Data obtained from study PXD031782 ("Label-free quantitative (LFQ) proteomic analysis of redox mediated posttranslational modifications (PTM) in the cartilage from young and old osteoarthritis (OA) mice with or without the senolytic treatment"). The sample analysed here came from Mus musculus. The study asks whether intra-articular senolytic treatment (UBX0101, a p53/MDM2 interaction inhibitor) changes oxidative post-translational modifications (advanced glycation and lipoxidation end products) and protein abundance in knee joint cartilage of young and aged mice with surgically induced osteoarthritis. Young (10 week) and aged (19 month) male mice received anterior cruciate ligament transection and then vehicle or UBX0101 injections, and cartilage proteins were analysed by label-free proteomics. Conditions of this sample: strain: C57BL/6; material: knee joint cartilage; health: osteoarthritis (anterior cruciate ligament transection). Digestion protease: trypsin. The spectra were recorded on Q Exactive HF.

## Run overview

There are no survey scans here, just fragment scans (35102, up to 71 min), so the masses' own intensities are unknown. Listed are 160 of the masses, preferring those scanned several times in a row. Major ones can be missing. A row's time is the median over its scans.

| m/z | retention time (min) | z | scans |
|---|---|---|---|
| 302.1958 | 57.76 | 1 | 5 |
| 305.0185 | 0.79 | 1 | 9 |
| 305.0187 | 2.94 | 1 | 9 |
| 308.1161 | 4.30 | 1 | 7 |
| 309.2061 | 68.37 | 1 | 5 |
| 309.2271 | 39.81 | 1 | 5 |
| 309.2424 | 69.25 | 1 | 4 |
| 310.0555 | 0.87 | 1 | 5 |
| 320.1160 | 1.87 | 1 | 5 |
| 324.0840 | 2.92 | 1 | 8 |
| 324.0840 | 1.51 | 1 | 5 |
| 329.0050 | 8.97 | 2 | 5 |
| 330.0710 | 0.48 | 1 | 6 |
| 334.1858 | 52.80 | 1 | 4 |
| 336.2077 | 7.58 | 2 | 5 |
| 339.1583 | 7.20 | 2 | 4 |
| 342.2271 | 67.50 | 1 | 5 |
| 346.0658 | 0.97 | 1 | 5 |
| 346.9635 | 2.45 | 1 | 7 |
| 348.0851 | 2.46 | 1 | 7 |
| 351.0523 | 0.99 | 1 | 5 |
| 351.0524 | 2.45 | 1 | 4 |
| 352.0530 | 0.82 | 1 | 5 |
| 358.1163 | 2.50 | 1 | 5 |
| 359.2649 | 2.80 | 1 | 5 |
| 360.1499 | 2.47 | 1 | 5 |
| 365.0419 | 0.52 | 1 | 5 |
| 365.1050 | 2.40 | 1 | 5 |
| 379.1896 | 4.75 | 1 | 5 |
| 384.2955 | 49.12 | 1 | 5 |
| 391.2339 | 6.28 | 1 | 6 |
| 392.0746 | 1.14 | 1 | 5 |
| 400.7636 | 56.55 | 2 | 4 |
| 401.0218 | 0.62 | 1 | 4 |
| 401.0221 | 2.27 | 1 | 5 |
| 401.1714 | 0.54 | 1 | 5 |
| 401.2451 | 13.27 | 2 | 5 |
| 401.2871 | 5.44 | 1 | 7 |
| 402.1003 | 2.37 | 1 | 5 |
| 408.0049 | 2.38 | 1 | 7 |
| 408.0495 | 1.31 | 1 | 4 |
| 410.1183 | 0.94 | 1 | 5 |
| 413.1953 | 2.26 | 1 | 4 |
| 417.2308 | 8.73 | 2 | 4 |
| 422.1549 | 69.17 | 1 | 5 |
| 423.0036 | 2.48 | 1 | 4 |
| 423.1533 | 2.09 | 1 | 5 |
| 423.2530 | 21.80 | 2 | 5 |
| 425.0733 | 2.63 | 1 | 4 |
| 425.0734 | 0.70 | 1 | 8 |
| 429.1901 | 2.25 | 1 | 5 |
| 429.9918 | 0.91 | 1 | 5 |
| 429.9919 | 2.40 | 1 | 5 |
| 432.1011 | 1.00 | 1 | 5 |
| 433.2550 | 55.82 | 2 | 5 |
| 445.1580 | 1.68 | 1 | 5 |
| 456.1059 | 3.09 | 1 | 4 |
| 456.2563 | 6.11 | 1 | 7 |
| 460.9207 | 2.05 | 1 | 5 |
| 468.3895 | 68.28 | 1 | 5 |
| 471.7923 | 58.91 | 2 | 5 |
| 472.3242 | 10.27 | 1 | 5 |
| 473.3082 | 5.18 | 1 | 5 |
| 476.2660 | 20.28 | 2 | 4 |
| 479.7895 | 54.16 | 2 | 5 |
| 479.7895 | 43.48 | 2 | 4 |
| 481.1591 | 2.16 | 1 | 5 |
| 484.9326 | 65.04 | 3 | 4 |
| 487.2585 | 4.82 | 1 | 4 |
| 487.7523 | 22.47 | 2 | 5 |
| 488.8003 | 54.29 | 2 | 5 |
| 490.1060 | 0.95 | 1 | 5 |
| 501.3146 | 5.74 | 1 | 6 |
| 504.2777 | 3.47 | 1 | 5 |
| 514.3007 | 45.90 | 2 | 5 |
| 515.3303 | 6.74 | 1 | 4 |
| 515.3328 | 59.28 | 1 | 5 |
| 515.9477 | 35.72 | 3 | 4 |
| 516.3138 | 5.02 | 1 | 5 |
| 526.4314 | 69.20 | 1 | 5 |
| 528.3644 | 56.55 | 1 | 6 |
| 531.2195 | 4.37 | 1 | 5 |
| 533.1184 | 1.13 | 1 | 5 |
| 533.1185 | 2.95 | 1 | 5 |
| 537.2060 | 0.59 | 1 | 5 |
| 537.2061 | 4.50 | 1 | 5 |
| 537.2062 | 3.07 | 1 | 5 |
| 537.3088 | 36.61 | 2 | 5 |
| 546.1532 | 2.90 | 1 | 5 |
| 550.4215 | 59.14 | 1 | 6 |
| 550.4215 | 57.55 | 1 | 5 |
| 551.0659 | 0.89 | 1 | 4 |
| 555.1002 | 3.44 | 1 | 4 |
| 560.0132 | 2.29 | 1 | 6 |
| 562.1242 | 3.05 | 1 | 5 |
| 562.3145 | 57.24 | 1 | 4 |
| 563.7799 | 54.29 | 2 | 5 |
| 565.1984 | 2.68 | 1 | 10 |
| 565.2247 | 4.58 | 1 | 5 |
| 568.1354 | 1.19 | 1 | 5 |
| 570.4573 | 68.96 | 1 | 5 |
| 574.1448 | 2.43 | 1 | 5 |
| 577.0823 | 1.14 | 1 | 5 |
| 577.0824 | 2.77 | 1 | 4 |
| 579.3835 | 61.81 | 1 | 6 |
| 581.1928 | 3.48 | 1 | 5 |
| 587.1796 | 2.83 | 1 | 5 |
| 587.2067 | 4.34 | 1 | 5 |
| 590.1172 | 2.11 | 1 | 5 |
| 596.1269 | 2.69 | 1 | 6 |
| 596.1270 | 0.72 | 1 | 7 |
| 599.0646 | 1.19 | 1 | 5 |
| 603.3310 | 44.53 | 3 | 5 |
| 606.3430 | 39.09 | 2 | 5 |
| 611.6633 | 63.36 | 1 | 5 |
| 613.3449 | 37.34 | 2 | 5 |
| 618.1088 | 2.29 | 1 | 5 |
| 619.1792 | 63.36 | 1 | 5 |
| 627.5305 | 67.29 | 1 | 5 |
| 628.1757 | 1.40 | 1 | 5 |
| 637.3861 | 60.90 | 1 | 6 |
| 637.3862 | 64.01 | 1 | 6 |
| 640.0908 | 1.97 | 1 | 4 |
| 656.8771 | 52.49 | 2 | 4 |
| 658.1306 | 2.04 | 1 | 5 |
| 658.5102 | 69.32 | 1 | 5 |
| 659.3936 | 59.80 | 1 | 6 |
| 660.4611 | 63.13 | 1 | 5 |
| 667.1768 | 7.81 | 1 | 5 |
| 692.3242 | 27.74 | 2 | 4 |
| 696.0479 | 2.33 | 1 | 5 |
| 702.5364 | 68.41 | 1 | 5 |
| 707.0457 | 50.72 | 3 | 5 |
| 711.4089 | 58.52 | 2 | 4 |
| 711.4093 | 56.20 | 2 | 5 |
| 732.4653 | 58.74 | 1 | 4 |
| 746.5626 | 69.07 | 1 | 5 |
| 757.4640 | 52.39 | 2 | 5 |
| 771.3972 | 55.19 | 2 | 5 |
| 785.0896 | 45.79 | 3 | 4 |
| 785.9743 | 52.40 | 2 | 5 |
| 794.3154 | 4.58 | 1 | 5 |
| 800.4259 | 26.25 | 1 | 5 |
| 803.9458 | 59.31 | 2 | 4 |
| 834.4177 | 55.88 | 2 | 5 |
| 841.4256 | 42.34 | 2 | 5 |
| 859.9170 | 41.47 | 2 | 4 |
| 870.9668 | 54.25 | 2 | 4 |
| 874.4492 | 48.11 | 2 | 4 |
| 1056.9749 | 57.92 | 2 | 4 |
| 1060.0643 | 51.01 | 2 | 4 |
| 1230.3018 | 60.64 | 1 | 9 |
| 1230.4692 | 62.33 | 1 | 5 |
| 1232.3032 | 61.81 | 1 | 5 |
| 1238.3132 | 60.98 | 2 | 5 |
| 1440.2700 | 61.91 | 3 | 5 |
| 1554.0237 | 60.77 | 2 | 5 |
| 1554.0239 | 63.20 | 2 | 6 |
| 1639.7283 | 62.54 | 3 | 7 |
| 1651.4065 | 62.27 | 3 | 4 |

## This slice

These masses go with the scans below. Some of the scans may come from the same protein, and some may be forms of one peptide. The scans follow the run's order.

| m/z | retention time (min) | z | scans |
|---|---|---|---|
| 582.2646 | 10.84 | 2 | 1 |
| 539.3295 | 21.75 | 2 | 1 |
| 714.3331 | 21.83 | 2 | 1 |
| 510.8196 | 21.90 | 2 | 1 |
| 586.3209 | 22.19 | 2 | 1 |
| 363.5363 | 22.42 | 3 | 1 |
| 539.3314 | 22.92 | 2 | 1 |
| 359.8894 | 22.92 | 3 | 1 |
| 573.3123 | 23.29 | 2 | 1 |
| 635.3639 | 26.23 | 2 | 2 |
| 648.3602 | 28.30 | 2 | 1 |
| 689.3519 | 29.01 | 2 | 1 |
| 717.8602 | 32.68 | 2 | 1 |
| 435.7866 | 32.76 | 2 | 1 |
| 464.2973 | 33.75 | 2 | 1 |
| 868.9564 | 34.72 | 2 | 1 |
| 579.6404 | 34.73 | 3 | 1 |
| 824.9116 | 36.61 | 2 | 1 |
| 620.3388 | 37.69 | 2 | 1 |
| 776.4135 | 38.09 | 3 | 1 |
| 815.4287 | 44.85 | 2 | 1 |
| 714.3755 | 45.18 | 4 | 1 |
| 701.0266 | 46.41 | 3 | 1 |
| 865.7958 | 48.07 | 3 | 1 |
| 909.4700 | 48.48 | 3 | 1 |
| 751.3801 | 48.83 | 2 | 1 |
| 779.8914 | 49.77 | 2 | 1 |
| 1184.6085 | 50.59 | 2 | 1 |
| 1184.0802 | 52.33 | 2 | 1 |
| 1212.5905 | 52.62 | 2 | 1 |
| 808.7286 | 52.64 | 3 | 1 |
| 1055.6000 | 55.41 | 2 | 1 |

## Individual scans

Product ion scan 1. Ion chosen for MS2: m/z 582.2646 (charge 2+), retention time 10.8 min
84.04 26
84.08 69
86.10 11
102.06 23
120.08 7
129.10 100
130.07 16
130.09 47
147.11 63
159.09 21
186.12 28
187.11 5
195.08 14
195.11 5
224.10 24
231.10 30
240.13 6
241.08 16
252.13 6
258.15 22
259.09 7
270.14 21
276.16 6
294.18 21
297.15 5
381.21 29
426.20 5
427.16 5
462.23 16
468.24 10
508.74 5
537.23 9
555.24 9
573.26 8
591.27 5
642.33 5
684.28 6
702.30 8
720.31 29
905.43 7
Ions assigned: 147.11: y1 +K, 276.16: y2 +E, 462.23: y3 +W, 591.27: y4 +E, 720.31: y5 +E, 905.43: y7 +GK, 259.09: b2 +EE, 573.26: b5 +GKE, 702.30: b6 +E, 129.10: y1-H2O, 130.09: y1-NH3, 258.15: y2-H2O, 508.74: y8-H2O^2+, 241.08: b2-H2O, 426.20: b4-H2O, 555.24: b5-H2O, 684.28: b6-H2O, 102.06: a1, 231.10: a2, 186.12: int GK, 84.04: immonium E-H2O, 84.08: immonium K-NH3, 159.09: immonium W
Peptide matches:
* EEGKEEWEK: 99%

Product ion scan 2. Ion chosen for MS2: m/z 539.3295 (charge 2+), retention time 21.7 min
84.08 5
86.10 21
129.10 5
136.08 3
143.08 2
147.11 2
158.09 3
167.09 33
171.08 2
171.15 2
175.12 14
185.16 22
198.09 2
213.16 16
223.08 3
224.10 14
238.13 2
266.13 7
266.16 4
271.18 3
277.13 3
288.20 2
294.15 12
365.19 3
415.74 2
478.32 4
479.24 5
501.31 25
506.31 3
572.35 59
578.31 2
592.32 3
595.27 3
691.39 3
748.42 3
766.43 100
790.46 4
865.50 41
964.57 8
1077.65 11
Ions assigned: 175.12: y1 +R, 288.20: y2 +I, 501.31: y5 +GGV, 572.35: y6 +A, 766.43: y7 +H[Carbamidomethyl], 865.50: y8 +V, 964.57: y9 +V, 213.16: b2 +IV, 506.31: b4 +VH[Carbamidomethyl], 691.39: b7 +AGG, 790.46: b8 +V, 158.09: y1-NH3, 271.18: y2-NH3, 185.16: a2, 478.32: a4, 1077.65: p, 238.13: int H[Carbamidomethyl]A-CO, 266.13: int H[Carbamidomethyl]A, 266.16: int VH[Carbamidomethyl]-CO, 294.15: int VH[Carbamidomethyl], 365.19: int VH[Carbamidomethyl]A, 86.10: immonium L/I
Peptide matches:
* IVVH[Carbamidomethyl]AGGVIR: 90%

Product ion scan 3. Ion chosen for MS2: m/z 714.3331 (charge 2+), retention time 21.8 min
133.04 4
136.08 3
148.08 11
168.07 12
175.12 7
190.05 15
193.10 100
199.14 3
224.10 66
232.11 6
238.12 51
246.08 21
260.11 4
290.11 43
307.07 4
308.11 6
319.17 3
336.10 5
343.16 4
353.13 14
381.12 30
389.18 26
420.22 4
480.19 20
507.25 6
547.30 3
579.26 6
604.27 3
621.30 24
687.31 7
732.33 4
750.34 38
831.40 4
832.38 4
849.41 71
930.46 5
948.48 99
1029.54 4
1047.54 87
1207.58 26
Ions assigned: 175.12: y1 +R, 319.17: y3 +GS, 420.22: y4 +T, 507.25: y5 +S, 621.30: y6 +N, 750.34: y7 +E, 849.41: y8 +V, 948.48: y9 +V, 1047.54: y10 +V, 1207.58: y11 +C[Carbamidomethyl], 381.12: b2 +[Carbamidomethyl]-YC[Carbamidomethyl], 480.19: b3 +V, 579.26: b4 +V, 604.27: y6-NH3, 732.33: y7-H2O, 831.40: y8-H2O, 832.38: y8-NH3, 930.46: y9-H2O, 1029.54: y10-H2O, 193.10: a1, 353.13: a2, 199.14: int VV, 232.11: int C[Carbamidomethyl]V-CO, 260.11: int C[Carbamidomethyl]V, 343.16: int VEN, 133.04: immonium C(cam), 136.08: immonium Y
Peptide matches:
* [Carbamidomethyl]-YC[Carbamidomethyl]VVVENSTGSR: 85%

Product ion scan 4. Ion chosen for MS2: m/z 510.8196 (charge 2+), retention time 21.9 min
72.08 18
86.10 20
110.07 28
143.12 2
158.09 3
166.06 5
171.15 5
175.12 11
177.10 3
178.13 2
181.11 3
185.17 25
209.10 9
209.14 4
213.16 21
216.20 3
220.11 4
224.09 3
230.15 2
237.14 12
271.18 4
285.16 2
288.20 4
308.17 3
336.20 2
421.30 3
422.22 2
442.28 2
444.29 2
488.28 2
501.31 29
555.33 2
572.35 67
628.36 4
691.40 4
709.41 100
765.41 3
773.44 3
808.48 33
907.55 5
Compared with scan 2, the neutral mass is about 57.02 Da lighter. Recurring here: that scan's b2, y1, y2, y5 and y6. Moved by the same mass: that scan's y7 to 709.41, y8 to 808.48, y9 to 907.55.
Ions assigned: 175.12: y1 +R, 288.20: y2 +I, 444.29: y4 +GV, 501.31: y5 +G, 572.35: y6 +A, 709.41: y7 +H, 808.48: y8 +V, 907.55: y9 +V, 213.16: b2 +IV, 158.09: y1-NH3, 271.18: y2-NH3, 555.33: y6-NH3, 185.17: a2, 181.11: int HA-CO, 209.10: int HA, 209.14: int VH-CO, 237.14: int VH, 285.16: int AGGV, 308.17: int VHA, 336.20: int VVH, 72.08: immonium V, 86.10: immonium L/I, 110.07: immonium H
Peptide matches:
* IVVHAGGVIR: 99%

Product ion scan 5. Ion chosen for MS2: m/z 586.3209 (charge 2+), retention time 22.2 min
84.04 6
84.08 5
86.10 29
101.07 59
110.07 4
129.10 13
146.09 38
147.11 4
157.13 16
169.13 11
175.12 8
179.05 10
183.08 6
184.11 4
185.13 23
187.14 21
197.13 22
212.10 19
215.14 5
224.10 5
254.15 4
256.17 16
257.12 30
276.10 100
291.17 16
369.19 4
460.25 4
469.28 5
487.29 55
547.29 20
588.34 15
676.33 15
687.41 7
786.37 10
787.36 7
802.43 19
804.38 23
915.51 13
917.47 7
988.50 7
Ions assigned: 147.11: y1 +K, 291.17: y3 +GS, 487.29: y5 +PV, 588.34: y6 +T, 687.41: y7 +V, 802.43: y8 +D, 915.51: y9 +I, 257.12: b2 +[Carbamidomethyl]-AQ, 129.10: y1-H2O, 469.28: y5-H2O, 101.07: a1, 254.15: int PVG, 84.04: immonium Q-NH3, 84.08: immonium K-NH3, 86.10: immonium L/I
Peptide matches:
* [Carbamidomethyl]-AQIDVTPVGSK: 75%

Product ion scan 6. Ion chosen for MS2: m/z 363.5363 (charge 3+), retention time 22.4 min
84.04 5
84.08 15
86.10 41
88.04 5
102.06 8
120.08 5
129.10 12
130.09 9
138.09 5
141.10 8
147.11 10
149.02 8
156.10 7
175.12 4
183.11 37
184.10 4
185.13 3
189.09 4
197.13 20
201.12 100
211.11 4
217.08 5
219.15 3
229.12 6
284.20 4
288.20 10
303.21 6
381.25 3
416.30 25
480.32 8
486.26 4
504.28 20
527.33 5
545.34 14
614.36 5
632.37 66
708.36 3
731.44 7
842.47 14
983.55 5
Ions assigned: 147.11: y1 +K, 303.21: y2 +R, 416.30: y3 +I, 545.34: y4 +E, 632.37: y5 +S, 731.44: y6 +V, 229.12: b2 +DL, 129.10: y1-H2O, 130.09: y1-NH3, 527.33: y4-H2O, 614.36: y5-H2O, 842.47: y7-H2O, 211.11: b2-H2O, 88.04: a1, 201.12: a2, 189.09: int SE-CO, 217.08: int SE, 486.26: int SEIR, 84.04: immonium E-H2O, 84.08: immonium K-NH3, 86.10: immonium L/I, 102.06: immonium E
Peptide matches:
* DLEVSEIRK: 99%

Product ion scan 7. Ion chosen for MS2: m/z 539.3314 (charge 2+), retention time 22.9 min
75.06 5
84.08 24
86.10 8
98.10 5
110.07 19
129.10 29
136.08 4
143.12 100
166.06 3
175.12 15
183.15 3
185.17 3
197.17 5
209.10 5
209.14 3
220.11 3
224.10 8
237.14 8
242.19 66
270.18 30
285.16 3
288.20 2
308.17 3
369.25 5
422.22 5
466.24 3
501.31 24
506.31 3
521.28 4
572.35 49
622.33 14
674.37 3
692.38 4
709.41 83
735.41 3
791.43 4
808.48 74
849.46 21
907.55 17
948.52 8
Same precursor as scan 2. A modification may sit on another residue here, which would move the fragments between the two sites. Shared peaks include that scan's b4, y1, y2, y5 and y6.
Ions assigned: 175.12: y1 +R, 288.20: y2 +I, 501.31: y5 +GGV, 572.35: y6 +A, 709.41: y7 +H, 808.48: y8 +V, 907.55: y9 +V, 270.18: b2 +[Carbamidomethyl]-IV, 369.25: b3 +V, 506.31: b4 +H, 692.38: y7-NH3, 143.12: a1, 242.19: a2, 209.10: int HA, 209.14: int VH-CO, 237.14: int VH, 285.16: int AGGV, 308.17: int VHA, 86.10: immonium L/I, 110.07: immonium H
Peptide matches:
* [Carbamidomethyl]-IVVHAGGVIR: 85%

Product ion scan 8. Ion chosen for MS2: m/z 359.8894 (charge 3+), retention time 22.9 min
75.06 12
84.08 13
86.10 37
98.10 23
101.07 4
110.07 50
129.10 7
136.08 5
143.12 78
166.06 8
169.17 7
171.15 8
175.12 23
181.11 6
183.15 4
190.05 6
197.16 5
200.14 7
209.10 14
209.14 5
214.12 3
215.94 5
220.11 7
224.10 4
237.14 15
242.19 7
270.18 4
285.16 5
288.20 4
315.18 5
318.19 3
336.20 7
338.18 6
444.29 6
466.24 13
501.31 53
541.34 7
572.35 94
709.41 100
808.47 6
Same neutral mass as scan 7, in a different charge state and at about the same time. Shared peaks include scan 7's b2, y1, y2, y5, y6, y7 and y8.
Ions assigned: 175.12: y1 +R, 288.20: y2 +I, 444.29: y4 +GV, 501.31: y5 +G, 572.35: y6 +A, 709.41: y7 +H, 808.47: y8 +V, 270.18: b2 +[Carbamidomethyl]-IV, 143.12: a1, 242.19: a2, 181.11: int HA-CO, 209.10: int HA, 209.14: int VH-CO, 214.12: int GGV, 237.14: int VH, 285.16: int AGGV, 336.20: int VVH, 86.10: immonium L/I, 110.07: immonium H
Peptide matches:
* [Carbamidomethyl]-IVVHAGGVIR: 60%

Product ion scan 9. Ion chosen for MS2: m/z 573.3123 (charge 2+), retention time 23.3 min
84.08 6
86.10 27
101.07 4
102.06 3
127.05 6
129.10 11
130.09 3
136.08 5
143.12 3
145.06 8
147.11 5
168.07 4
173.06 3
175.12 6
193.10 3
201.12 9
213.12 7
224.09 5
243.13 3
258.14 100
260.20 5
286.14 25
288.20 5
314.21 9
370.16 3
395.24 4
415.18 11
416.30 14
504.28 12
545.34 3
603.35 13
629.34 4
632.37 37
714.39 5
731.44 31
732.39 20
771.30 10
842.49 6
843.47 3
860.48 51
Compared with scan 6, this peptide measures about 57.02 Da heavier. Shared peaks include scan 6's y1, y3, y4, y5 and y6. Shifted by that mass: scan 6's b2 to 286.14.
Ions assigned: 147.11: y1 +K, 416.30: y3 +IR, 545.34: y4 +E, 632.37: y5 +S, 731.44: y6 +V, 860.48: y7 +E, 173.06: b1 +[Carbamidomethyl]-D, 286.14: b2 +L, 415.18: b3 +E, 129.10: y1-H2O, 130.09: y1-NH3, 145.06: a1, 258.14: a2, 243.13: int LE, 84.08: immonium K-NH3, 86.10: immonium L/I, 102.06: immonium E
Peptide matches:
* [Carbamidomethyl]-DLEVSEIRK: 75%
* D[Carbamidomethyl]LEVSEIRK: 10%
Too few site-determining ions to place the modification firmly.

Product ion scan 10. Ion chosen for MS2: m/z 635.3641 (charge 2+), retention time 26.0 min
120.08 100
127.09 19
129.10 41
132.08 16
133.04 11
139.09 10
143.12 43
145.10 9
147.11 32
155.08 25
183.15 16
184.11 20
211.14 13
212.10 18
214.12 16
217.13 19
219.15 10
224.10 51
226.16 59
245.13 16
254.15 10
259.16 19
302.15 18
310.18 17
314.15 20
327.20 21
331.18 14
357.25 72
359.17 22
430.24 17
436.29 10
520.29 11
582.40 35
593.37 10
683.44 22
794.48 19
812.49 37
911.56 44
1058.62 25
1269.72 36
Ions assigned: 147.11: y1 +K, 357.25: y3 +PI, 582.40: y5 +PK, 683.44: y6 +T, 812.49: y7 +E, 911.56: y8 +V, 1058.62: y9 +F, 212.10: b2 +[Carbamidomethyl]-GP, 359.17: b3 +F, 129.10: y1-H2O, 794.48: y7-H2O, 184.11: a2, 331.18: a3, 1269.72: p, 183.15: int PI-CO, 211.14: int PI, 217.13: int PF-CO, 226.16: int PK, 245.13: int PF, 327.20: int TPK, 436.29: int PKPI, 120.08: immonium F
Peptide matches:
* [Carbamidomethyl]-GPFVETPKPIK: 65%

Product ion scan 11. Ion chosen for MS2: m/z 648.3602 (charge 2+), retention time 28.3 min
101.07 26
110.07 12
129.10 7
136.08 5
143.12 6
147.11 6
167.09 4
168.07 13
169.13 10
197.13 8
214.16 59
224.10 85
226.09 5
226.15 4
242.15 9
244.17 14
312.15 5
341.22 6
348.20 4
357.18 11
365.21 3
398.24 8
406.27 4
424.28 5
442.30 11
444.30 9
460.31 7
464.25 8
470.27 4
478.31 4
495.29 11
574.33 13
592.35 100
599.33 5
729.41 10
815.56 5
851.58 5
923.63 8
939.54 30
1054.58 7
Ions assigned: 147.11: y1 +K, 244.17: y2 +P, 341.22: y3 +P, 398.24: y4 +G, 495.29: y5 +P, 592.35: y6 +P, 729.41: y7 +H, 365.21: y7^2+, 939.54: y9 +PL, 470.27: y9^2+, 1054.58: y10 +D, 242.15: b2 +[Carbamidomethyl]-AL, 357.18: b3 +D, 129.10: y1-H2O, 226.15: y2-H2O, 101.07: a1, 214.16: a2, 348.20: int PLH, 599.33: int PLHPPG, 110.07: immonium H
Peptide matches:
* [Carbamidomethyl]-ALDPLHPPGPPK: 70%

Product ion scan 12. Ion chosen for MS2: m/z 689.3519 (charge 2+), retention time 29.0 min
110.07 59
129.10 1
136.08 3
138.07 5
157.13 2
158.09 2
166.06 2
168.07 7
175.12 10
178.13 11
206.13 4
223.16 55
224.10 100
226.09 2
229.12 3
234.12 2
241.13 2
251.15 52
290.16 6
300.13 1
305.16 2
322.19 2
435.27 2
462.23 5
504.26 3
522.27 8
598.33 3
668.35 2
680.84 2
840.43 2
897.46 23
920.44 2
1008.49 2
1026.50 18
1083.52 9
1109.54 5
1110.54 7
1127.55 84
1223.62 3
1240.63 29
Ions assigned: 175.12: y1 +R, 322.19: y2 +F, 435.27: y3 +L, 598.33: y4 +Y, 840.43: y6 +NQ, 897.46: y7 +G, 1026.50: y8 +E, 1127.55: y9 +T, 1240.63: y10 +L, 251.15: b2 +HL, 158.09: y1-NH3, 305.16: y2-NH3, 1008.49: y8-H2O, 1109.54: y9-H2O, 223.16: a2, 300.13: int GNQ, 110.07: immonium H, 136.08: immonium Y
Peptide matches:
* HLTEGNQYLFR: 99%

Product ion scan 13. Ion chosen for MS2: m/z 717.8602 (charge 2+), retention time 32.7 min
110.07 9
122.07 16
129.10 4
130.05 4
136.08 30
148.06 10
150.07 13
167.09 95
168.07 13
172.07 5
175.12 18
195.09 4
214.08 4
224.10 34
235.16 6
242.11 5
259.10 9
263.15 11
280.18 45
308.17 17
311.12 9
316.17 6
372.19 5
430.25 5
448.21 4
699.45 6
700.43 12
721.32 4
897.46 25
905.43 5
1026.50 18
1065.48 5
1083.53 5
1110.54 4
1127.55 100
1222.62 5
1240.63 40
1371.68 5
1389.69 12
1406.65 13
Ions assigned: 175.12: y1 +R, 897.46: y7, 1026.50: y8 +E, 1127.55: y9 +T, 1240.63: y10 +L, 195.09: b1 +[Carbamidomethyl]-H, 308.17: b2 +L, 1222.62: y10-H2O, 167.09: a1, 280.18: a2, 172.07: int GN, 110.07: immonium H, 136.08: immonium Y
Peptide matches:
* [Carbamidomethyl]-HLTEGNQYLFR: 50%
* H[Carbamidomethyl]LTEGNQYLFR: 40%
Too few site-determining ions to place the modification firmly.

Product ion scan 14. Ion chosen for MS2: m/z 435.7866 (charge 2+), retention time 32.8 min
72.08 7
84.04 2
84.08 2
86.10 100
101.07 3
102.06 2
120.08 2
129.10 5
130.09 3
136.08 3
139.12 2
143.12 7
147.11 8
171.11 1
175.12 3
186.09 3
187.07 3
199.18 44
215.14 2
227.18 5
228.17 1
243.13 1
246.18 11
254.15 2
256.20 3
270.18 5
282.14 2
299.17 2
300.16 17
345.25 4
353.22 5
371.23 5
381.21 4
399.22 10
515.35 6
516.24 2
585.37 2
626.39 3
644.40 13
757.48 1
Ions assigned: 147.11: y1 +K, 246.18: y2 +V, 345.25: y3 +V, 515.35: y5 +GL, 644.40: y6 +E, 757.48: y7 +I, 227.18: b2 +LI, 129.10: y1-H2O, 130.09: y1-NH3, 228.17: y2-H2O, 626.39: y6-H2O, 199.18: a2, 143.12: int GL-CO, 171.11: int GL, 187.07: int EG, 215.14: int IE-CO, 243.13: int IE, 270.18: int GLV, 282.14: int IEG-H2O, 300.16: int IEG, 399.22: int EGLV, 72.08: immonium V, 84.04: immonium E-H2O, 84.08: immonium K-NH3, 86.10: immonium L/I, 102.06: immonium E
Peptide matches:
* LIEGLVVK: 99%

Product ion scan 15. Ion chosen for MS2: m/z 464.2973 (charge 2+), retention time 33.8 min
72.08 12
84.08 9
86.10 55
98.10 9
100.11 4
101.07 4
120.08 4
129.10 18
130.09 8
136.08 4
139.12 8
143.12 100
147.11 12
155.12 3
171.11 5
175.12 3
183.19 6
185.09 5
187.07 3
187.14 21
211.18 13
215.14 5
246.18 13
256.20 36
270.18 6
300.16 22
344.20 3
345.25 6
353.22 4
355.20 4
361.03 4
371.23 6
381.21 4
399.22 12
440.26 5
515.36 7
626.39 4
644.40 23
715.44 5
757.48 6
Compared with scan 14, the neutral mass is about 57.02 Da heavier. Recurring here: scan 14's y1, y2, y3, y5, y6 and y7.
Ions assigned: 147.11: y1 +K, 246.18: y2 +V, 345.25: y3 +V, 515.36: y5 +GL, 644.40: y6 +E, 757.48: y7 +I, 171.11: b1 +[Carbamidomethyl]-L, 129.10: y1-H2O, 130.09: y1-NH3, 626.39: y6-H2O, 143.12: a1, 256.20: a2, 187.07: int EG, 270.18: int GLV, 300.16: int IEG, 399.22: int EGLV, 72.08: immonium V, 84.08: immonium K-NH3, 86.10: immonium L/I
Peptide matches:
* [Carbamidomethyl]-LIEGLVVK: 90%

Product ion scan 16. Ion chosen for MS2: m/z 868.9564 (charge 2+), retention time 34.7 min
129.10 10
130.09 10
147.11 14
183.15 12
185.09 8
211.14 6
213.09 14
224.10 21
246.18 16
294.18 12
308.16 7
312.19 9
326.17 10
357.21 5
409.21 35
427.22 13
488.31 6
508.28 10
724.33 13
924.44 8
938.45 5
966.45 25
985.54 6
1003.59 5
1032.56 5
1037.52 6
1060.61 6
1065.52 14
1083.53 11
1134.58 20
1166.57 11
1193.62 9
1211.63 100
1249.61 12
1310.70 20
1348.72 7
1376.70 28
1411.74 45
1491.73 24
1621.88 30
Ions assigned: 147.11: y1 +K, 246.18: y2 +V, 488.31: y4 +LE, 985.54: y8, 1211.63: y10 +PE, 1310.70: y11 +V, 1411.74: y12 +T, 1621.88: y14 +PI, 213.09: b2 +DP, 326.17: b3 +I, 427.22: b4 +T, 1134.58: b10, 1249.61: b11 +D, 1491.73: b13 +LE, 129.10: y1-H2O, 130.09: y1-NH3, 357.21: y3-H2O, 1193.62: y10-H2O, 308.16: b3-H2O, 409.21: b4-H2O, 508.28: b5-H2O, 185.09: a2, 183.15: int PI-CO, 211.14: int PI, 294.18: int PIT-H2O, 312.19: int PIT, 724.33: int PERPED
Peptide matches:
* DPITVPERPEDLEVK: 99%

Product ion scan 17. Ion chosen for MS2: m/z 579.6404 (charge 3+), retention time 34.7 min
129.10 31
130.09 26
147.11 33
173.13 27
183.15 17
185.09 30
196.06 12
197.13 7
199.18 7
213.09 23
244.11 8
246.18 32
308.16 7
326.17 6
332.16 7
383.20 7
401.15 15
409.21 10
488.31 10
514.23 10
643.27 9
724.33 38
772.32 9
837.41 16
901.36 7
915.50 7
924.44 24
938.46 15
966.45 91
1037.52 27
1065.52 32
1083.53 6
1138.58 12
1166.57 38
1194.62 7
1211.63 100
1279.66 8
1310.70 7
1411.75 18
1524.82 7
The same neutral mass as scan 16, at another charge and at about the same time. Recurring here: scan 16's b2, b3, y1, y2, y4, y10, y11 and y12.
Ions assigned: 147.11: y1 +K, 246.18: y2 +V, 488.31: y4 +LE, 1211.63: y10, 1310.70: y11 +V, 1411.75: y12 +T, 1524.82: y13 +I, 213.09: b2 +DP, 326.17: b3 +I, 129.10: y1-H2O, 130.09: y1-NH3, 308.16: b3-H2O, 409.21: b4-H2O, 185.09: a2, 383.20: int PER, 724.33: int PERPED
Peptide matches:
* DPITVPERPEDLEVK: 99%

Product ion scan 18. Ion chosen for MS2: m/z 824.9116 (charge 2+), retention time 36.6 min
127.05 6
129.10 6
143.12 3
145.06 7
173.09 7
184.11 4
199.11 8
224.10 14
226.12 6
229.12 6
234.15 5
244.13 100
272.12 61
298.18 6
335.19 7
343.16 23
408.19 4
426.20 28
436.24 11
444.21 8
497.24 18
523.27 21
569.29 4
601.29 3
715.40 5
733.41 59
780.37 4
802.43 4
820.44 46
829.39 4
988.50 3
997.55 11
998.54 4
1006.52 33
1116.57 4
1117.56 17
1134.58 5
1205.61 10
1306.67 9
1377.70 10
Ions assigned: 234.15: y2 +SK, 335.19: y3 +T, 436.24: y4 +T, 523.27: y5 +S, 733.41: y7 +PL, 820.44: y8 +S, 1006.52: y9 +W, 1134.58: y10 +Q, 1205.61: y11 +A, 1306.67: y12 +T, 1377.70: y13 +A, 272.12: b2 +[Carbamidomethyl]-DV, 343.16: b3 +A, 444.21: b4 +T, 829.39: b7 +AQW, 129.10: y1-H2O, 715.40: y7-H2O, 802.43: y8-H2O, 988.50: y9-H2O, 1116.57: y10-H2O, 1117.56: y10-NH3, 426.20: b4-H2O, 497.24: b5-H2O, 145.06: a1, 244.13: a2, 173.09: int AT, 298.18: int SPL
Peptide matches:
* [Carbamidomethyl]-DVATAQWSPLSTTSK: 70%

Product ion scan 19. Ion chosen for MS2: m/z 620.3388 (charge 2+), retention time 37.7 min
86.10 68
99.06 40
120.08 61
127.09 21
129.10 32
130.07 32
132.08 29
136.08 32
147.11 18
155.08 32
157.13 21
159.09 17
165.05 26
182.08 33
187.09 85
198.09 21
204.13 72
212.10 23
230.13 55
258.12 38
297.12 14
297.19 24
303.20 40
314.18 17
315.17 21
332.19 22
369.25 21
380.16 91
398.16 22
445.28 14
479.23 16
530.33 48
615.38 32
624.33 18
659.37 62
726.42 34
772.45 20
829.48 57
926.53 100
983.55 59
Ions assigned: 147.11: y1 +K, 204.13: y2 +G, 332.19: y3 +Q, 445.28: y4 +I, 615.38: y6 +GL, 297.12: b3 +[Gln->pyro-Glu]-QNA, 398.16: b4 +T, 129.10: y1-H2O, 314.18: y3-H2O, 315.17: y3-NH3, 726.42: y7-NH3, 926.53: y9-NH3, 380.16: b4-H2O, 479.23: b5-H2O, 198.09: a2, 86.10: immonium L/I
Peptide matches:
* [Gln->pyro-Glu]-QNATVQGLIQGK: 99%

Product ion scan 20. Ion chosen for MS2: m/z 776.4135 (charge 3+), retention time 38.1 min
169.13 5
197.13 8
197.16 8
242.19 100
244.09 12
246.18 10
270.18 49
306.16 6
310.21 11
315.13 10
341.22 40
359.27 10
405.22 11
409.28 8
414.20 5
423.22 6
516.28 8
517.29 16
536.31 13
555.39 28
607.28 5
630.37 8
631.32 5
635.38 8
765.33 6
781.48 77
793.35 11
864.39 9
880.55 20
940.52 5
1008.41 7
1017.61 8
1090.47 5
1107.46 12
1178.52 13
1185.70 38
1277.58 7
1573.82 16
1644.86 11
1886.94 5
Ions assigned: 246.18: y2 +VK, 359.27: y3 +L, 555.39: y5 +PV, 781.48: y7 +PE, 880.55: y8 +V, 1017.61: y9 +H, 1185.70: y11 +PA, 1573.82: y15, 1644.86: y16 +A, 270.18: b2 +[Carbamidomethyl]-VL, 341.22: b3 +A, 242.19: a2, 169.13: int VP-CO, 197.13: int VP, 244.09: int NE, 306.16: int PAH, 310.21: int PVL, 315.13: int NEA, 405.22: int PAHV, 409.28: int PVLV, 414.20: int AVNE, 423.22: int VPEP, 631.32: int PAHVPE, 635.38: int PEPVLV
Peptide matches:
* [Carbamidomethyl]-VLAVNEAGESDPAHVPEPVLVK: 70%

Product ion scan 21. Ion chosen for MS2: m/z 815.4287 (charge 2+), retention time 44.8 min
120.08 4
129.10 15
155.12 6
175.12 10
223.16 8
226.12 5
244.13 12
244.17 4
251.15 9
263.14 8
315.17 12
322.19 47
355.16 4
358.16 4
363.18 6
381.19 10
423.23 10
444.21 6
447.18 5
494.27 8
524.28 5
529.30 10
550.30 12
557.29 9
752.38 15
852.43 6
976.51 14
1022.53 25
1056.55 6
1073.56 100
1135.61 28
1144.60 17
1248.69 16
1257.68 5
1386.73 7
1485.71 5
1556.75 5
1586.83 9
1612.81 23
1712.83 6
Ions assigned: 175.12: y1 +R, 322.19: y2 +F, 550.30: y4 +LD, 976.51: y8, 1073.56: y9 +P, 1144.60: y10 +A, 1257.68: y11 +L, 1386.73: y12 +E, 244.13: b2 +KD, 557.29: b5 +ELA, 226.12: b2-H2O, 355.16: b3-H2O, 529.30: a5, 358.16: int DEL, 524.28: int PPTLD, 120.08: immonium F
Peptide matches:
* KDELAPPTLDLDFR: 99%

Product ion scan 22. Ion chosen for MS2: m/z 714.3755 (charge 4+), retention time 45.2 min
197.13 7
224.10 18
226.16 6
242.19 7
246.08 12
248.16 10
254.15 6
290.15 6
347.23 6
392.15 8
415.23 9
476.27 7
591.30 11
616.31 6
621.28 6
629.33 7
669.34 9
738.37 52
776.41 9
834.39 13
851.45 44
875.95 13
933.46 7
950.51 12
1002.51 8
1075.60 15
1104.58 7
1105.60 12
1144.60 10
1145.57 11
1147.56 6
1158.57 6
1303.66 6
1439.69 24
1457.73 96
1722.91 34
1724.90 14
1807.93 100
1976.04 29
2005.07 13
Ions assigned: 248.16: y2 +TK, 347.23: y3 +V, 476.27: y4 +E, 591.30: y5 +D, 738.37: y6 +F, 851.45: y7 +I, 950.51: y8 +V, 621.28: b5, 834.39: b7 +VN, 933.46: b8 +V, 1147.56: b10 +VD, 1303.66: b11 +R, 1457.73: b13 +PG, 875.95: b16^2+ +PPV, 1807.93: b17 +G, 197.13: int PV, 254.15: int PVG, 392.15: int FDE
Peptide matches:
* KGFC[Carbamidomethyl]QVNVVDRPGPPVGPVIFDEVTK: 99%

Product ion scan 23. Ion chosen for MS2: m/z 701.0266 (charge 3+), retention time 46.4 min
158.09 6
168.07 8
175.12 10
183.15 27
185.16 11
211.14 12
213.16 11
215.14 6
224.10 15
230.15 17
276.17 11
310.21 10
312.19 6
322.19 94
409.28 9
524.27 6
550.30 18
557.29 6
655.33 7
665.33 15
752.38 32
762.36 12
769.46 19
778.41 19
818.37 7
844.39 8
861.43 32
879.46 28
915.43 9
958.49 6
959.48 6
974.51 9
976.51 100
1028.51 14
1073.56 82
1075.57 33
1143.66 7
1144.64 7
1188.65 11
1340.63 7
Relative to scan 21, the neutral mass is about 471.22 Da heavier. Shared peaks include that scan's y1, y2, y4, y8 and y9. Shifted by that mass: scan 21's b5 to 1028.51 (b9 here).
Ions assigned: 175.12: y1 +R, 322.19: y2 +F, 550.30: y4 +LD, 665.33: y5 +D, 778.41: y6 +L, 879.46: y7 +T, 976.51: y8 +P, 1073.56: y9 +P, 211.14: b2 +PI, 312.19: b3 +T, 844.39: b7, 1028.51: b9 +LA, 158.09: y1-NH3, 958.49: y8-H2O, 959.48: y8-NH3, 183.15: a2, 215.14: int IT, 524.27: int PPTLD, 655.33: int PTLDLD
Peptide matches:
* PITC[Carbamidomethyl]KDELAPPTLDLDFR: 99%

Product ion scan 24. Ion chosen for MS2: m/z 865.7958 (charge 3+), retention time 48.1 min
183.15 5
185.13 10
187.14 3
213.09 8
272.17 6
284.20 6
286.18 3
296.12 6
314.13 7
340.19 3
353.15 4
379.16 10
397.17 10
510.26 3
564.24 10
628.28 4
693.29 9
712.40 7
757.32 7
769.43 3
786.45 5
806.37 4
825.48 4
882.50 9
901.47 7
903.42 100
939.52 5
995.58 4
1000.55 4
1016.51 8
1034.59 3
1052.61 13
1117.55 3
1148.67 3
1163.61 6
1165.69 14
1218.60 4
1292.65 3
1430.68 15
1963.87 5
Ions assigned: 564.24: y4, 693.29: y5 +E, 806.37: y6 +I, 903.42: y7 +P, 1016.51: y8 +I, 1117.55: y9 +T, 1218.60: y10 +T, 1430.68: y12 +PD, 712.40: b6, 825.48: b7 +I, 882.50: b8 +G, 995.58: b9 +L, 1052.61: b10 +G, 1165.69: b11 +L, 1148.67: b11-NH3, 213.09: int PD, 284.20: int IIG, 296.12: int PDT-H2O, 314.13: int PDT, 340.19: int PIE, 628.28: int PIEC[Carbamidomethyl]Q, 757.32: int PIEC[Carbamidomethyl]QE
Peptide matches:
* [Carbamidomethyl]-VKAENIIGLGLPDTTIPIEC[Carbamidomethyl]QEK: 60%

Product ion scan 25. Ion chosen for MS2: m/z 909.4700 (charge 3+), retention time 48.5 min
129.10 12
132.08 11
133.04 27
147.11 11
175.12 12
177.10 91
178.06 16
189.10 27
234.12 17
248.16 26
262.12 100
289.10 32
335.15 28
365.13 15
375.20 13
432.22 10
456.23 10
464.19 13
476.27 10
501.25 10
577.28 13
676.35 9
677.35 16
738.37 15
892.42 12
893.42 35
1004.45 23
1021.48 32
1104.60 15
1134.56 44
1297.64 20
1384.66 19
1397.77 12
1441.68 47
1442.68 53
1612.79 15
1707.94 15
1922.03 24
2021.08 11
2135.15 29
Against scan 22, this peptide measures about 128.08 Da lighter. Shared peaks include scan 22's y2, y4 and y6.
Ions assigned: 147.11: y1 +K, 248.16: y2 +T, 476.27: y4 +EV, 738.37: y6 +FD, 1104.60: y10, 1397.77: y13 +PPV, 1707.94: y16 +RPG, 1922.03: y18 +VD, 2021.08: y19 +V, 2135.15: y20 +N, 365.13: b3 +GFC[Carbamidomethyl], 129.10: y1-H2O, 177.10: a2, 133.04: immonium C(cam)
Peptide matches:
* GFC[Carbamidomethyl]QVNVVDRPGPPVGPVIFDEVTK: 90%

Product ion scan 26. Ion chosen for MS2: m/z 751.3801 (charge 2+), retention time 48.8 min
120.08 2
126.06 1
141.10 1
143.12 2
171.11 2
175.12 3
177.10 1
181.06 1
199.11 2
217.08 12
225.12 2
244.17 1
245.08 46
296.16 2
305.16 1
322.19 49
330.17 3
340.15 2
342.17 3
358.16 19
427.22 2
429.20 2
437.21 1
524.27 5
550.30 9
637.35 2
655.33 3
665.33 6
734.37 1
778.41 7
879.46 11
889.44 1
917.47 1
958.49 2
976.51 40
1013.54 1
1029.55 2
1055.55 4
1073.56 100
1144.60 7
Against scan 21, this peptide measures about 128.10 Da lighter. Shared peaks include that scan's y1, y2, y4, y8, y9 and y10. Shifted by that mass: scan 21's b5 to 429.20 (b4 here).
Ions assigned: 175.12: y1 +R, 322.19: y2 +F, 437.21: y3 +D, 550.30: y4 +L, 665.33: y5 +D, 778.41: y6 +L, 879.46: y7 +T, 976.51: y8 +P, 1073.56: y9 +P, 1144.60: y10 +A, 245.08: b2 +DE, 358.16: b3 +L, 429.20: b4 +A, 305.16: y2-NH3, 958.49: y8-H2O, 1055.55: y9-H2O, 340.15: b3-H2O, 217.08: a2, 330.17: a3, 171.11: int PT-CO, 199.11: int PT, 296.16: int PPT, 427.22: int PTLD, 524.27: int PPTLD, 637.35: int PPTLDL, 655.33: int PTLDLD, 120.08: immonium F
Peptide matches:
* DELAPPTLDLDFR: 99%

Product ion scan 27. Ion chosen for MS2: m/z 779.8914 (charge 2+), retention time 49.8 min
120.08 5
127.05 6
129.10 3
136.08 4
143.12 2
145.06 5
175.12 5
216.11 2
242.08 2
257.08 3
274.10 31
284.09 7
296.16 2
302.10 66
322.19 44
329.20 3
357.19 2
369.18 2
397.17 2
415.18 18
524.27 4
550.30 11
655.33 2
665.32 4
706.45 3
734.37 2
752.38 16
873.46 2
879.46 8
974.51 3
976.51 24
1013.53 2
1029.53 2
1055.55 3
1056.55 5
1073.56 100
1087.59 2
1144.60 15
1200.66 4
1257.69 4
Relative to scan 26, the neutral mass is about 57.02 Da heavier. The peaks in common include scan 26's y1, y2, y4, y5, y7, y8, y9 and y10. Shifted by that mass: scan 26's b2 to 302.10, b3 to 415.18.
Ions assigned: 175.12: y1 +R, 322.19: y2 +F, 550.30: y4 +LD, 665.32: y5 +D, 879.46: y7 +TL, 976.51: y8 +P, 1073.56: y9 +P, 1144.60: y10 +A, 1257.69: y11 +L, 302.10: b2 +[Carbamidomethyl]-DE, 415.18: b3 +L, 1055.55: y9-H2O, 1056.55: y9-NH3, 284.09: b2-H2O, 397.17: b3-H2O, 145.06: a1, 274.10: a2, 296.16: int PPT, 524.27: int PPTLD, 655.33: int PTLDLD, 120.08: immonium F
Peptide matches:
* [Carbamidomethyl]-DELAPPTLDLDFR: 55%
* DE[Carbamidomethyl]LAPPTLDLDFR: 10%
* D[Carbamidomethyl]ELAPPTLDLDFR: 5%
Too few site-determining ions to place the modification firmly.

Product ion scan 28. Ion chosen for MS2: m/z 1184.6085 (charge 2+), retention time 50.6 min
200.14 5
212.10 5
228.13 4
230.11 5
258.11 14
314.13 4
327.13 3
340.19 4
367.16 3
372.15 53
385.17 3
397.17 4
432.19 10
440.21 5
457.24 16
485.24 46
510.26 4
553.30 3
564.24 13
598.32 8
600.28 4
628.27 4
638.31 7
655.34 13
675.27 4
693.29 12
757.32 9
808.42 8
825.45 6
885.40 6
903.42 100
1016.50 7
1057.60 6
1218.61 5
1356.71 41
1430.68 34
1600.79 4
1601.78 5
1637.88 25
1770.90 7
Ions assigned: 564.24: y4, 693.29: y5 +E, 903.42: y7 +PI, 1016.50: y8 +I, 1218.61: y10 +TT, 1430.68: y12 +PD, 1600.79: y14 +GL, 1770.90: y16 +GL, 258.11: b2 +[Carbamidomethyl]-AE, 372.15: b3 +N, 485.24: b4 +I, 598.32: b5 +I, 655.34: b6 +G, 825.45: b8 +LG, 675.27: y5-H2O, 638.31: b6-NH3, 808.42: b8-NH3, 230.11: a2, 457.24: a4, 200.14: int NI-CO, 228.13: int NI, 314.13: int PDT, 340.19: int PIE, 628.27: int PIEC[Carbamidomethyl]Q, 757.32: int PIEC[Carbamidomethyl]QE
Peptide matches:
* [Carbamidomethyl]-AENIIGLGLPDTTIPIEC[Carbamidomethyl]QEK: 75%

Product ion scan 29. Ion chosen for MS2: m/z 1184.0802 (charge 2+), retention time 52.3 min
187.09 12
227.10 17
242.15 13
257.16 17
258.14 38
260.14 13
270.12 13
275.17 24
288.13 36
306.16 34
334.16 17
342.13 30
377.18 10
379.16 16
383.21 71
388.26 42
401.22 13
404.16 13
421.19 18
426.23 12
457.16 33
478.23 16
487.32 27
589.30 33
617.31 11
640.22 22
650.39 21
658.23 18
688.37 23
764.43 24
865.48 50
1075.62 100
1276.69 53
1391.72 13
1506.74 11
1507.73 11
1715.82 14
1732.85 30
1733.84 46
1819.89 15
Ions assigned: 275.17: y2 +QK, 388.26: y3 +I, 487.32: y4 +V, 650.39: y5 +Y, 764.43: y6 +N, 865.48: y7 +T, 1075.62: y9 +PI, 1276.69: y12 +GGS, 1391.72: y13 +D, 1506.74: y14 +D, 1732.85: y16 +PE, 1819.89: y17 +S, 401.22: b3 +LTW, 257.16: y2-H2O, 258.14: y2-NH3, 1715.82: y16-NH3, 383.21: b3-H2O, 617.31: b5-H2O, 227.10: int PE, 242.15: int IQ, 260.14: int TW-CO, 270.12: int TW-H2O, 288.13: int TW, 306.16: int WF-CO, 334.16: int WF, 342.13: int PED, 377.18: int NYV, 379.16: int TNY, 421.19: int WFS, 426.23: int PITN, 457.16: int PEDD, 478.23: int TNYV, 589.30: int PITNY, 688.37: int PITNYV, 1507.73: y14 iso1, 1733.84: y16 iso1
Peptide matches:
* LTWFSPEDDGGSPITNYVIQK: 99%

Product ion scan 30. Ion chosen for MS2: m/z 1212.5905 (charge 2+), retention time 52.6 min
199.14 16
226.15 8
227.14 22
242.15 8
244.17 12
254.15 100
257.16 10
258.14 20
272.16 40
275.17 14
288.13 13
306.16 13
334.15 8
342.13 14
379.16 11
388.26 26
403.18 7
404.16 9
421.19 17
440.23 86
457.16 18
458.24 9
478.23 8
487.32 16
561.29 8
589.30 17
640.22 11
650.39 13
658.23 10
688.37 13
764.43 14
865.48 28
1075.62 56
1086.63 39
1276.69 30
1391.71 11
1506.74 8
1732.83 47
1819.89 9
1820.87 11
Against scan 29, the neutral mass is about 57.02 Da heavier. The peaks in common include that scan's y5, y6, y7, y9, y12, y13, y14 and y16. Shifted by that mass: scan 29's b3 to 458.24.
Ions assigned: 275.17: y2 +QK, 388.26: y3 +I, 487.32: y4 +V, 650.39: y5 +Y, 764.43: y6 +N, 865.48: y7 +T, 1075.62: y9 +PI, 1276.69: y12 +GGS, 1391.71: y13 +D, 1506.74: y14 +D, 1732.83: y16 +PE, 272.16: b2 +[Carbamidomethyl]-LT, 458.24: b3 +W, 257.16: y2-H2O, 258.14: y2-NH3, 254.15: b2-H2O, 440.23: b3-H2O, 244.17: a2, 242.15: int IQ, 288.13: int TW, 306.16: int WF-CO, 334.15: int WF, 342.13: int PED, 379.16: int TNY, 403.18: int WFS-H2O, 421.19: int WFS, 457.16: int PEDD, 478.23: int TNYV, 589.30: int PITNY, 688.37: int PITNYV
Peptide matches:
* [Carbamidomethyl]-LTWFSPEDDGGSPITNYVIQK: 70%

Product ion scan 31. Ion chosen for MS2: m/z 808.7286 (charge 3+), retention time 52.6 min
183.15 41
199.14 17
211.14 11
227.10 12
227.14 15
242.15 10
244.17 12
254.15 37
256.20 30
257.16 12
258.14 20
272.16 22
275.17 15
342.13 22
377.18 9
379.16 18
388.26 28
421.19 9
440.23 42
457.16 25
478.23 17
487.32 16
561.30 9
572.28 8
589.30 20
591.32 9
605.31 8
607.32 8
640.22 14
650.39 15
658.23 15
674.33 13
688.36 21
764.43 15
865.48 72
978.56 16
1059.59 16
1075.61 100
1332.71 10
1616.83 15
Compared with scan 29, the neutral mass is about 57.02 Da heavier. Shared peaks include scan 29's y2, y3, y4, y5, y6, y7 and y9.
Ions assigned: 275.17: y2 +QK, 388.26: y3 +I, 487.32: y4 +V, 244.17: y4^2+, 650.39: y5 +Y, 764.43: y6 +N, 865.48: y7 +T, 978.56: y8 +I, 1075.61: y9 +P, 272.16: b2 +[Carbamidomethyl]-LT, 605.31: b4 +WF, 257.16: y2-H2O, 258.14: y2-NH3, 254.15: b2-H2O, 440.23: b3-H2O, 674.33: b5-H2O, 183.15: int PI-CO, 211.14: int PI, 227.10: int PE, 242.15: int IQ, 342.13: int PED, 377.18: int NYV, 379.16: int TNY, 421.19: int WFS, 457.16: int PEDD, 478.23: int TNYV, 589.30: int PITNY, 688.36: int PITNYV
Peptide matches:
* [Carbamidomethyl]-LTWFSPEDDGGSPITNYVIQK: 75%

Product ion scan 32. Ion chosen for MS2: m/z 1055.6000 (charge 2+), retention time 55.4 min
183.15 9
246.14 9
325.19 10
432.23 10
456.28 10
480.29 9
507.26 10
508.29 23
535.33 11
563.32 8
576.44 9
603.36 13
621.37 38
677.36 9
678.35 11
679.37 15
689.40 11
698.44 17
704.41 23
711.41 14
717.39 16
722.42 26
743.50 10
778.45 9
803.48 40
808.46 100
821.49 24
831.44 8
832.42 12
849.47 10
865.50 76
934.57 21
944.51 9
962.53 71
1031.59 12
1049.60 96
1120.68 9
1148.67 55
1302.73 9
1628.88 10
Ions assigned: 246.14: y2 +NI, 456.28: y4 +PI, 711.41: y7 +PTG, 808.46: y8 +P, 962.53: y10 +PG, 508.29: b5, 621.37: b6 +L, 722.42: b7 +T, 821.49: b8 +V, 934.57: b9 +L, 1049.60: b10 +D, 1148.67: b11 +V, 1302.73: b13 +PG, 944.51: y10-H2O, 603.36: b6-H2O, 704.41: b7-H2O, 803.48: b8-H2O, 1031.59: b10-H2O, 480.29: a5, 1120.68: a11, 325.19: int PIN, 507.26: int PGPPTG, 563.32: int PPTGPI
Peptide matches:
* TVAVHLTVLDVPGPPTGPINI: 99%

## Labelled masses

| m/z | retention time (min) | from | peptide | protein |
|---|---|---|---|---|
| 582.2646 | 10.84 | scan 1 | EEGKEEWEK | Ttn |
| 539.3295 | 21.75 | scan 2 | IVVH[Carbamidomethyl]AGGVIR | Ttn |
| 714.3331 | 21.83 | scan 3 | [Carbamidomethyl]-YC[Carbamidomethyl]VVVENSTGSR | Ttn |
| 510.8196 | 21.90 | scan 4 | IVVHAGGVIR | Ttn |
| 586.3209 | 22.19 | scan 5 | [Carbamidomethyl]-AQIDVTPVGSK (uncertain) | Ttn, if the peptide is right |
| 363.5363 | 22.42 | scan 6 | DLEVSEIRK | Ttn |
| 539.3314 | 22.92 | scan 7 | [Carbamidomethyl]-IVVHAGGVIR | Ttn |
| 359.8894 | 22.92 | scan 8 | [Carbamidomethyl]-IVVHAGGVIR (uncertain) | Ttn, if the peptide is right |
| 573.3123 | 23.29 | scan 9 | [Carbamidomethyl]-DLEVSEIRK (site uncertain) | Ttn |
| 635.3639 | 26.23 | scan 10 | [Carbamidomethyl]-GPFVETPKPIK (uncertain) | Ttn, if the peptide is right |
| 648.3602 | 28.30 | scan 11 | [Carbamidomethyl]-ALDPLHPPGPPK (uncertain) | Ttn, if the peptide is right |
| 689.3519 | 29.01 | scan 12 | HLTEGNQYLFR | Ttn |
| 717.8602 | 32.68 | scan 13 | [Carbamidomethyl]-HLTEGNQYLFR (site uncertain) | Ttn |
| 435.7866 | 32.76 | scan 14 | LIEGLVVK | Ttn |
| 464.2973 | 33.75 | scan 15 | [Carbamidomethyl]-LIEGLVVK | Ttn |
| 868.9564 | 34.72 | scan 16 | DPITVPERPEDLEVK | Ttn |
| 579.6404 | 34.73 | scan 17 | DPITVPERPEDLEVK | Ttn |
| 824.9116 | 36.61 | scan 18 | [Carbamidomethyl]-DVATAQWSPLSTTSK (uncertain) | Ttn, if the peptide is right |
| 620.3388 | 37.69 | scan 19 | [Gln->pyro-Glu]-QNATVQGLIQGK | Ttn |
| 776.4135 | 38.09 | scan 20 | [Carbamidomethyl]-VLAVNEAGESDPAHVPEPVLVK (uncertain) | Ttn, if the peptide is right |
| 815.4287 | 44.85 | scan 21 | KDELAPPTLDLDFR | Ttn |
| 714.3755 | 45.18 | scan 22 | KGFC[Carbamidomethyl]QVNVVDRPGPPVGPVIFDEVTK | Ttn |
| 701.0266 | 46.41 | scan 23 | PITC[Carbamidomethyl]KDELAPPTLDLDFR | Ttn |
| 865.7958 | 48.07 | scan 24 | [Carbamidomethyl]-VKAENIIGLGLPDTTIPIEC[Carbamidomethyl]QEK (uncertain) | Ttn, if the peptide is right |
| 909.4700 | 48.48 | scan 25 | GFC[Carbamidomethyl]QVNVVDRPGPPVGPVIFDEVTK | Ttn |
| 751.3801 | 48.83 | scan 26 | DELAPPTLDLDFR | Ttn |
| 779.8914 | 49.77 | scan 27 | [Carbamidomethyl]-DELAPPTLDLDFR (uncertain) | Ttn, if the peptide is right |
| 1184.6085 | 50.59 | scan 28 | [Carbamidomethyl]-AENIIGLGLPDTTIPIEC[Carbamidomethyl]QEK (uncertain) | Ttn, if the peptide is right |
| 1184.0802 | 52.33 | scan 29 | LTWFSPEDDGGSPITNYVIQK | Ttn |
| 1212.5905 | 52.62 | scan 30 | [Carbamidomethyl]-LTWFSPEDDGGSPITNYVIQK (uncertain) | Ttn, if the peptide is right |
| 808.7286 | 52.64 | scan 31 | [Carbamidomethyl]-LTWFSPEDDGGSPITNYVIQK (uncertain) | Ttn, if the peptide is right |
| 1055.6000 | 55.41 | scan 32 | TVAVHLTVLDVPGPPTGPINI | Ttn |

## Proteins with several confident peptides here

- Scans 1, 2, 3, 4, 6, 7, 9, 12, 13, 14, 15, 16, 17, 19, 21, 22, 23, 25, 26, 29 and 32: 15 peptides of Titin (Ttn, A2ASS6). These scans cover residues 18250-18258, 18323-18332, 18424-18444, 18462-18473, 18501-18515, 18597-18614, 18678-18715, 19104-19112, 19161-19171, 19305-19312 and 19382-19402 of its 35213 residues. Scans 5, 8, 10, 11, 18, 20, 24, 27, 28, 30 and 31 may belong here too.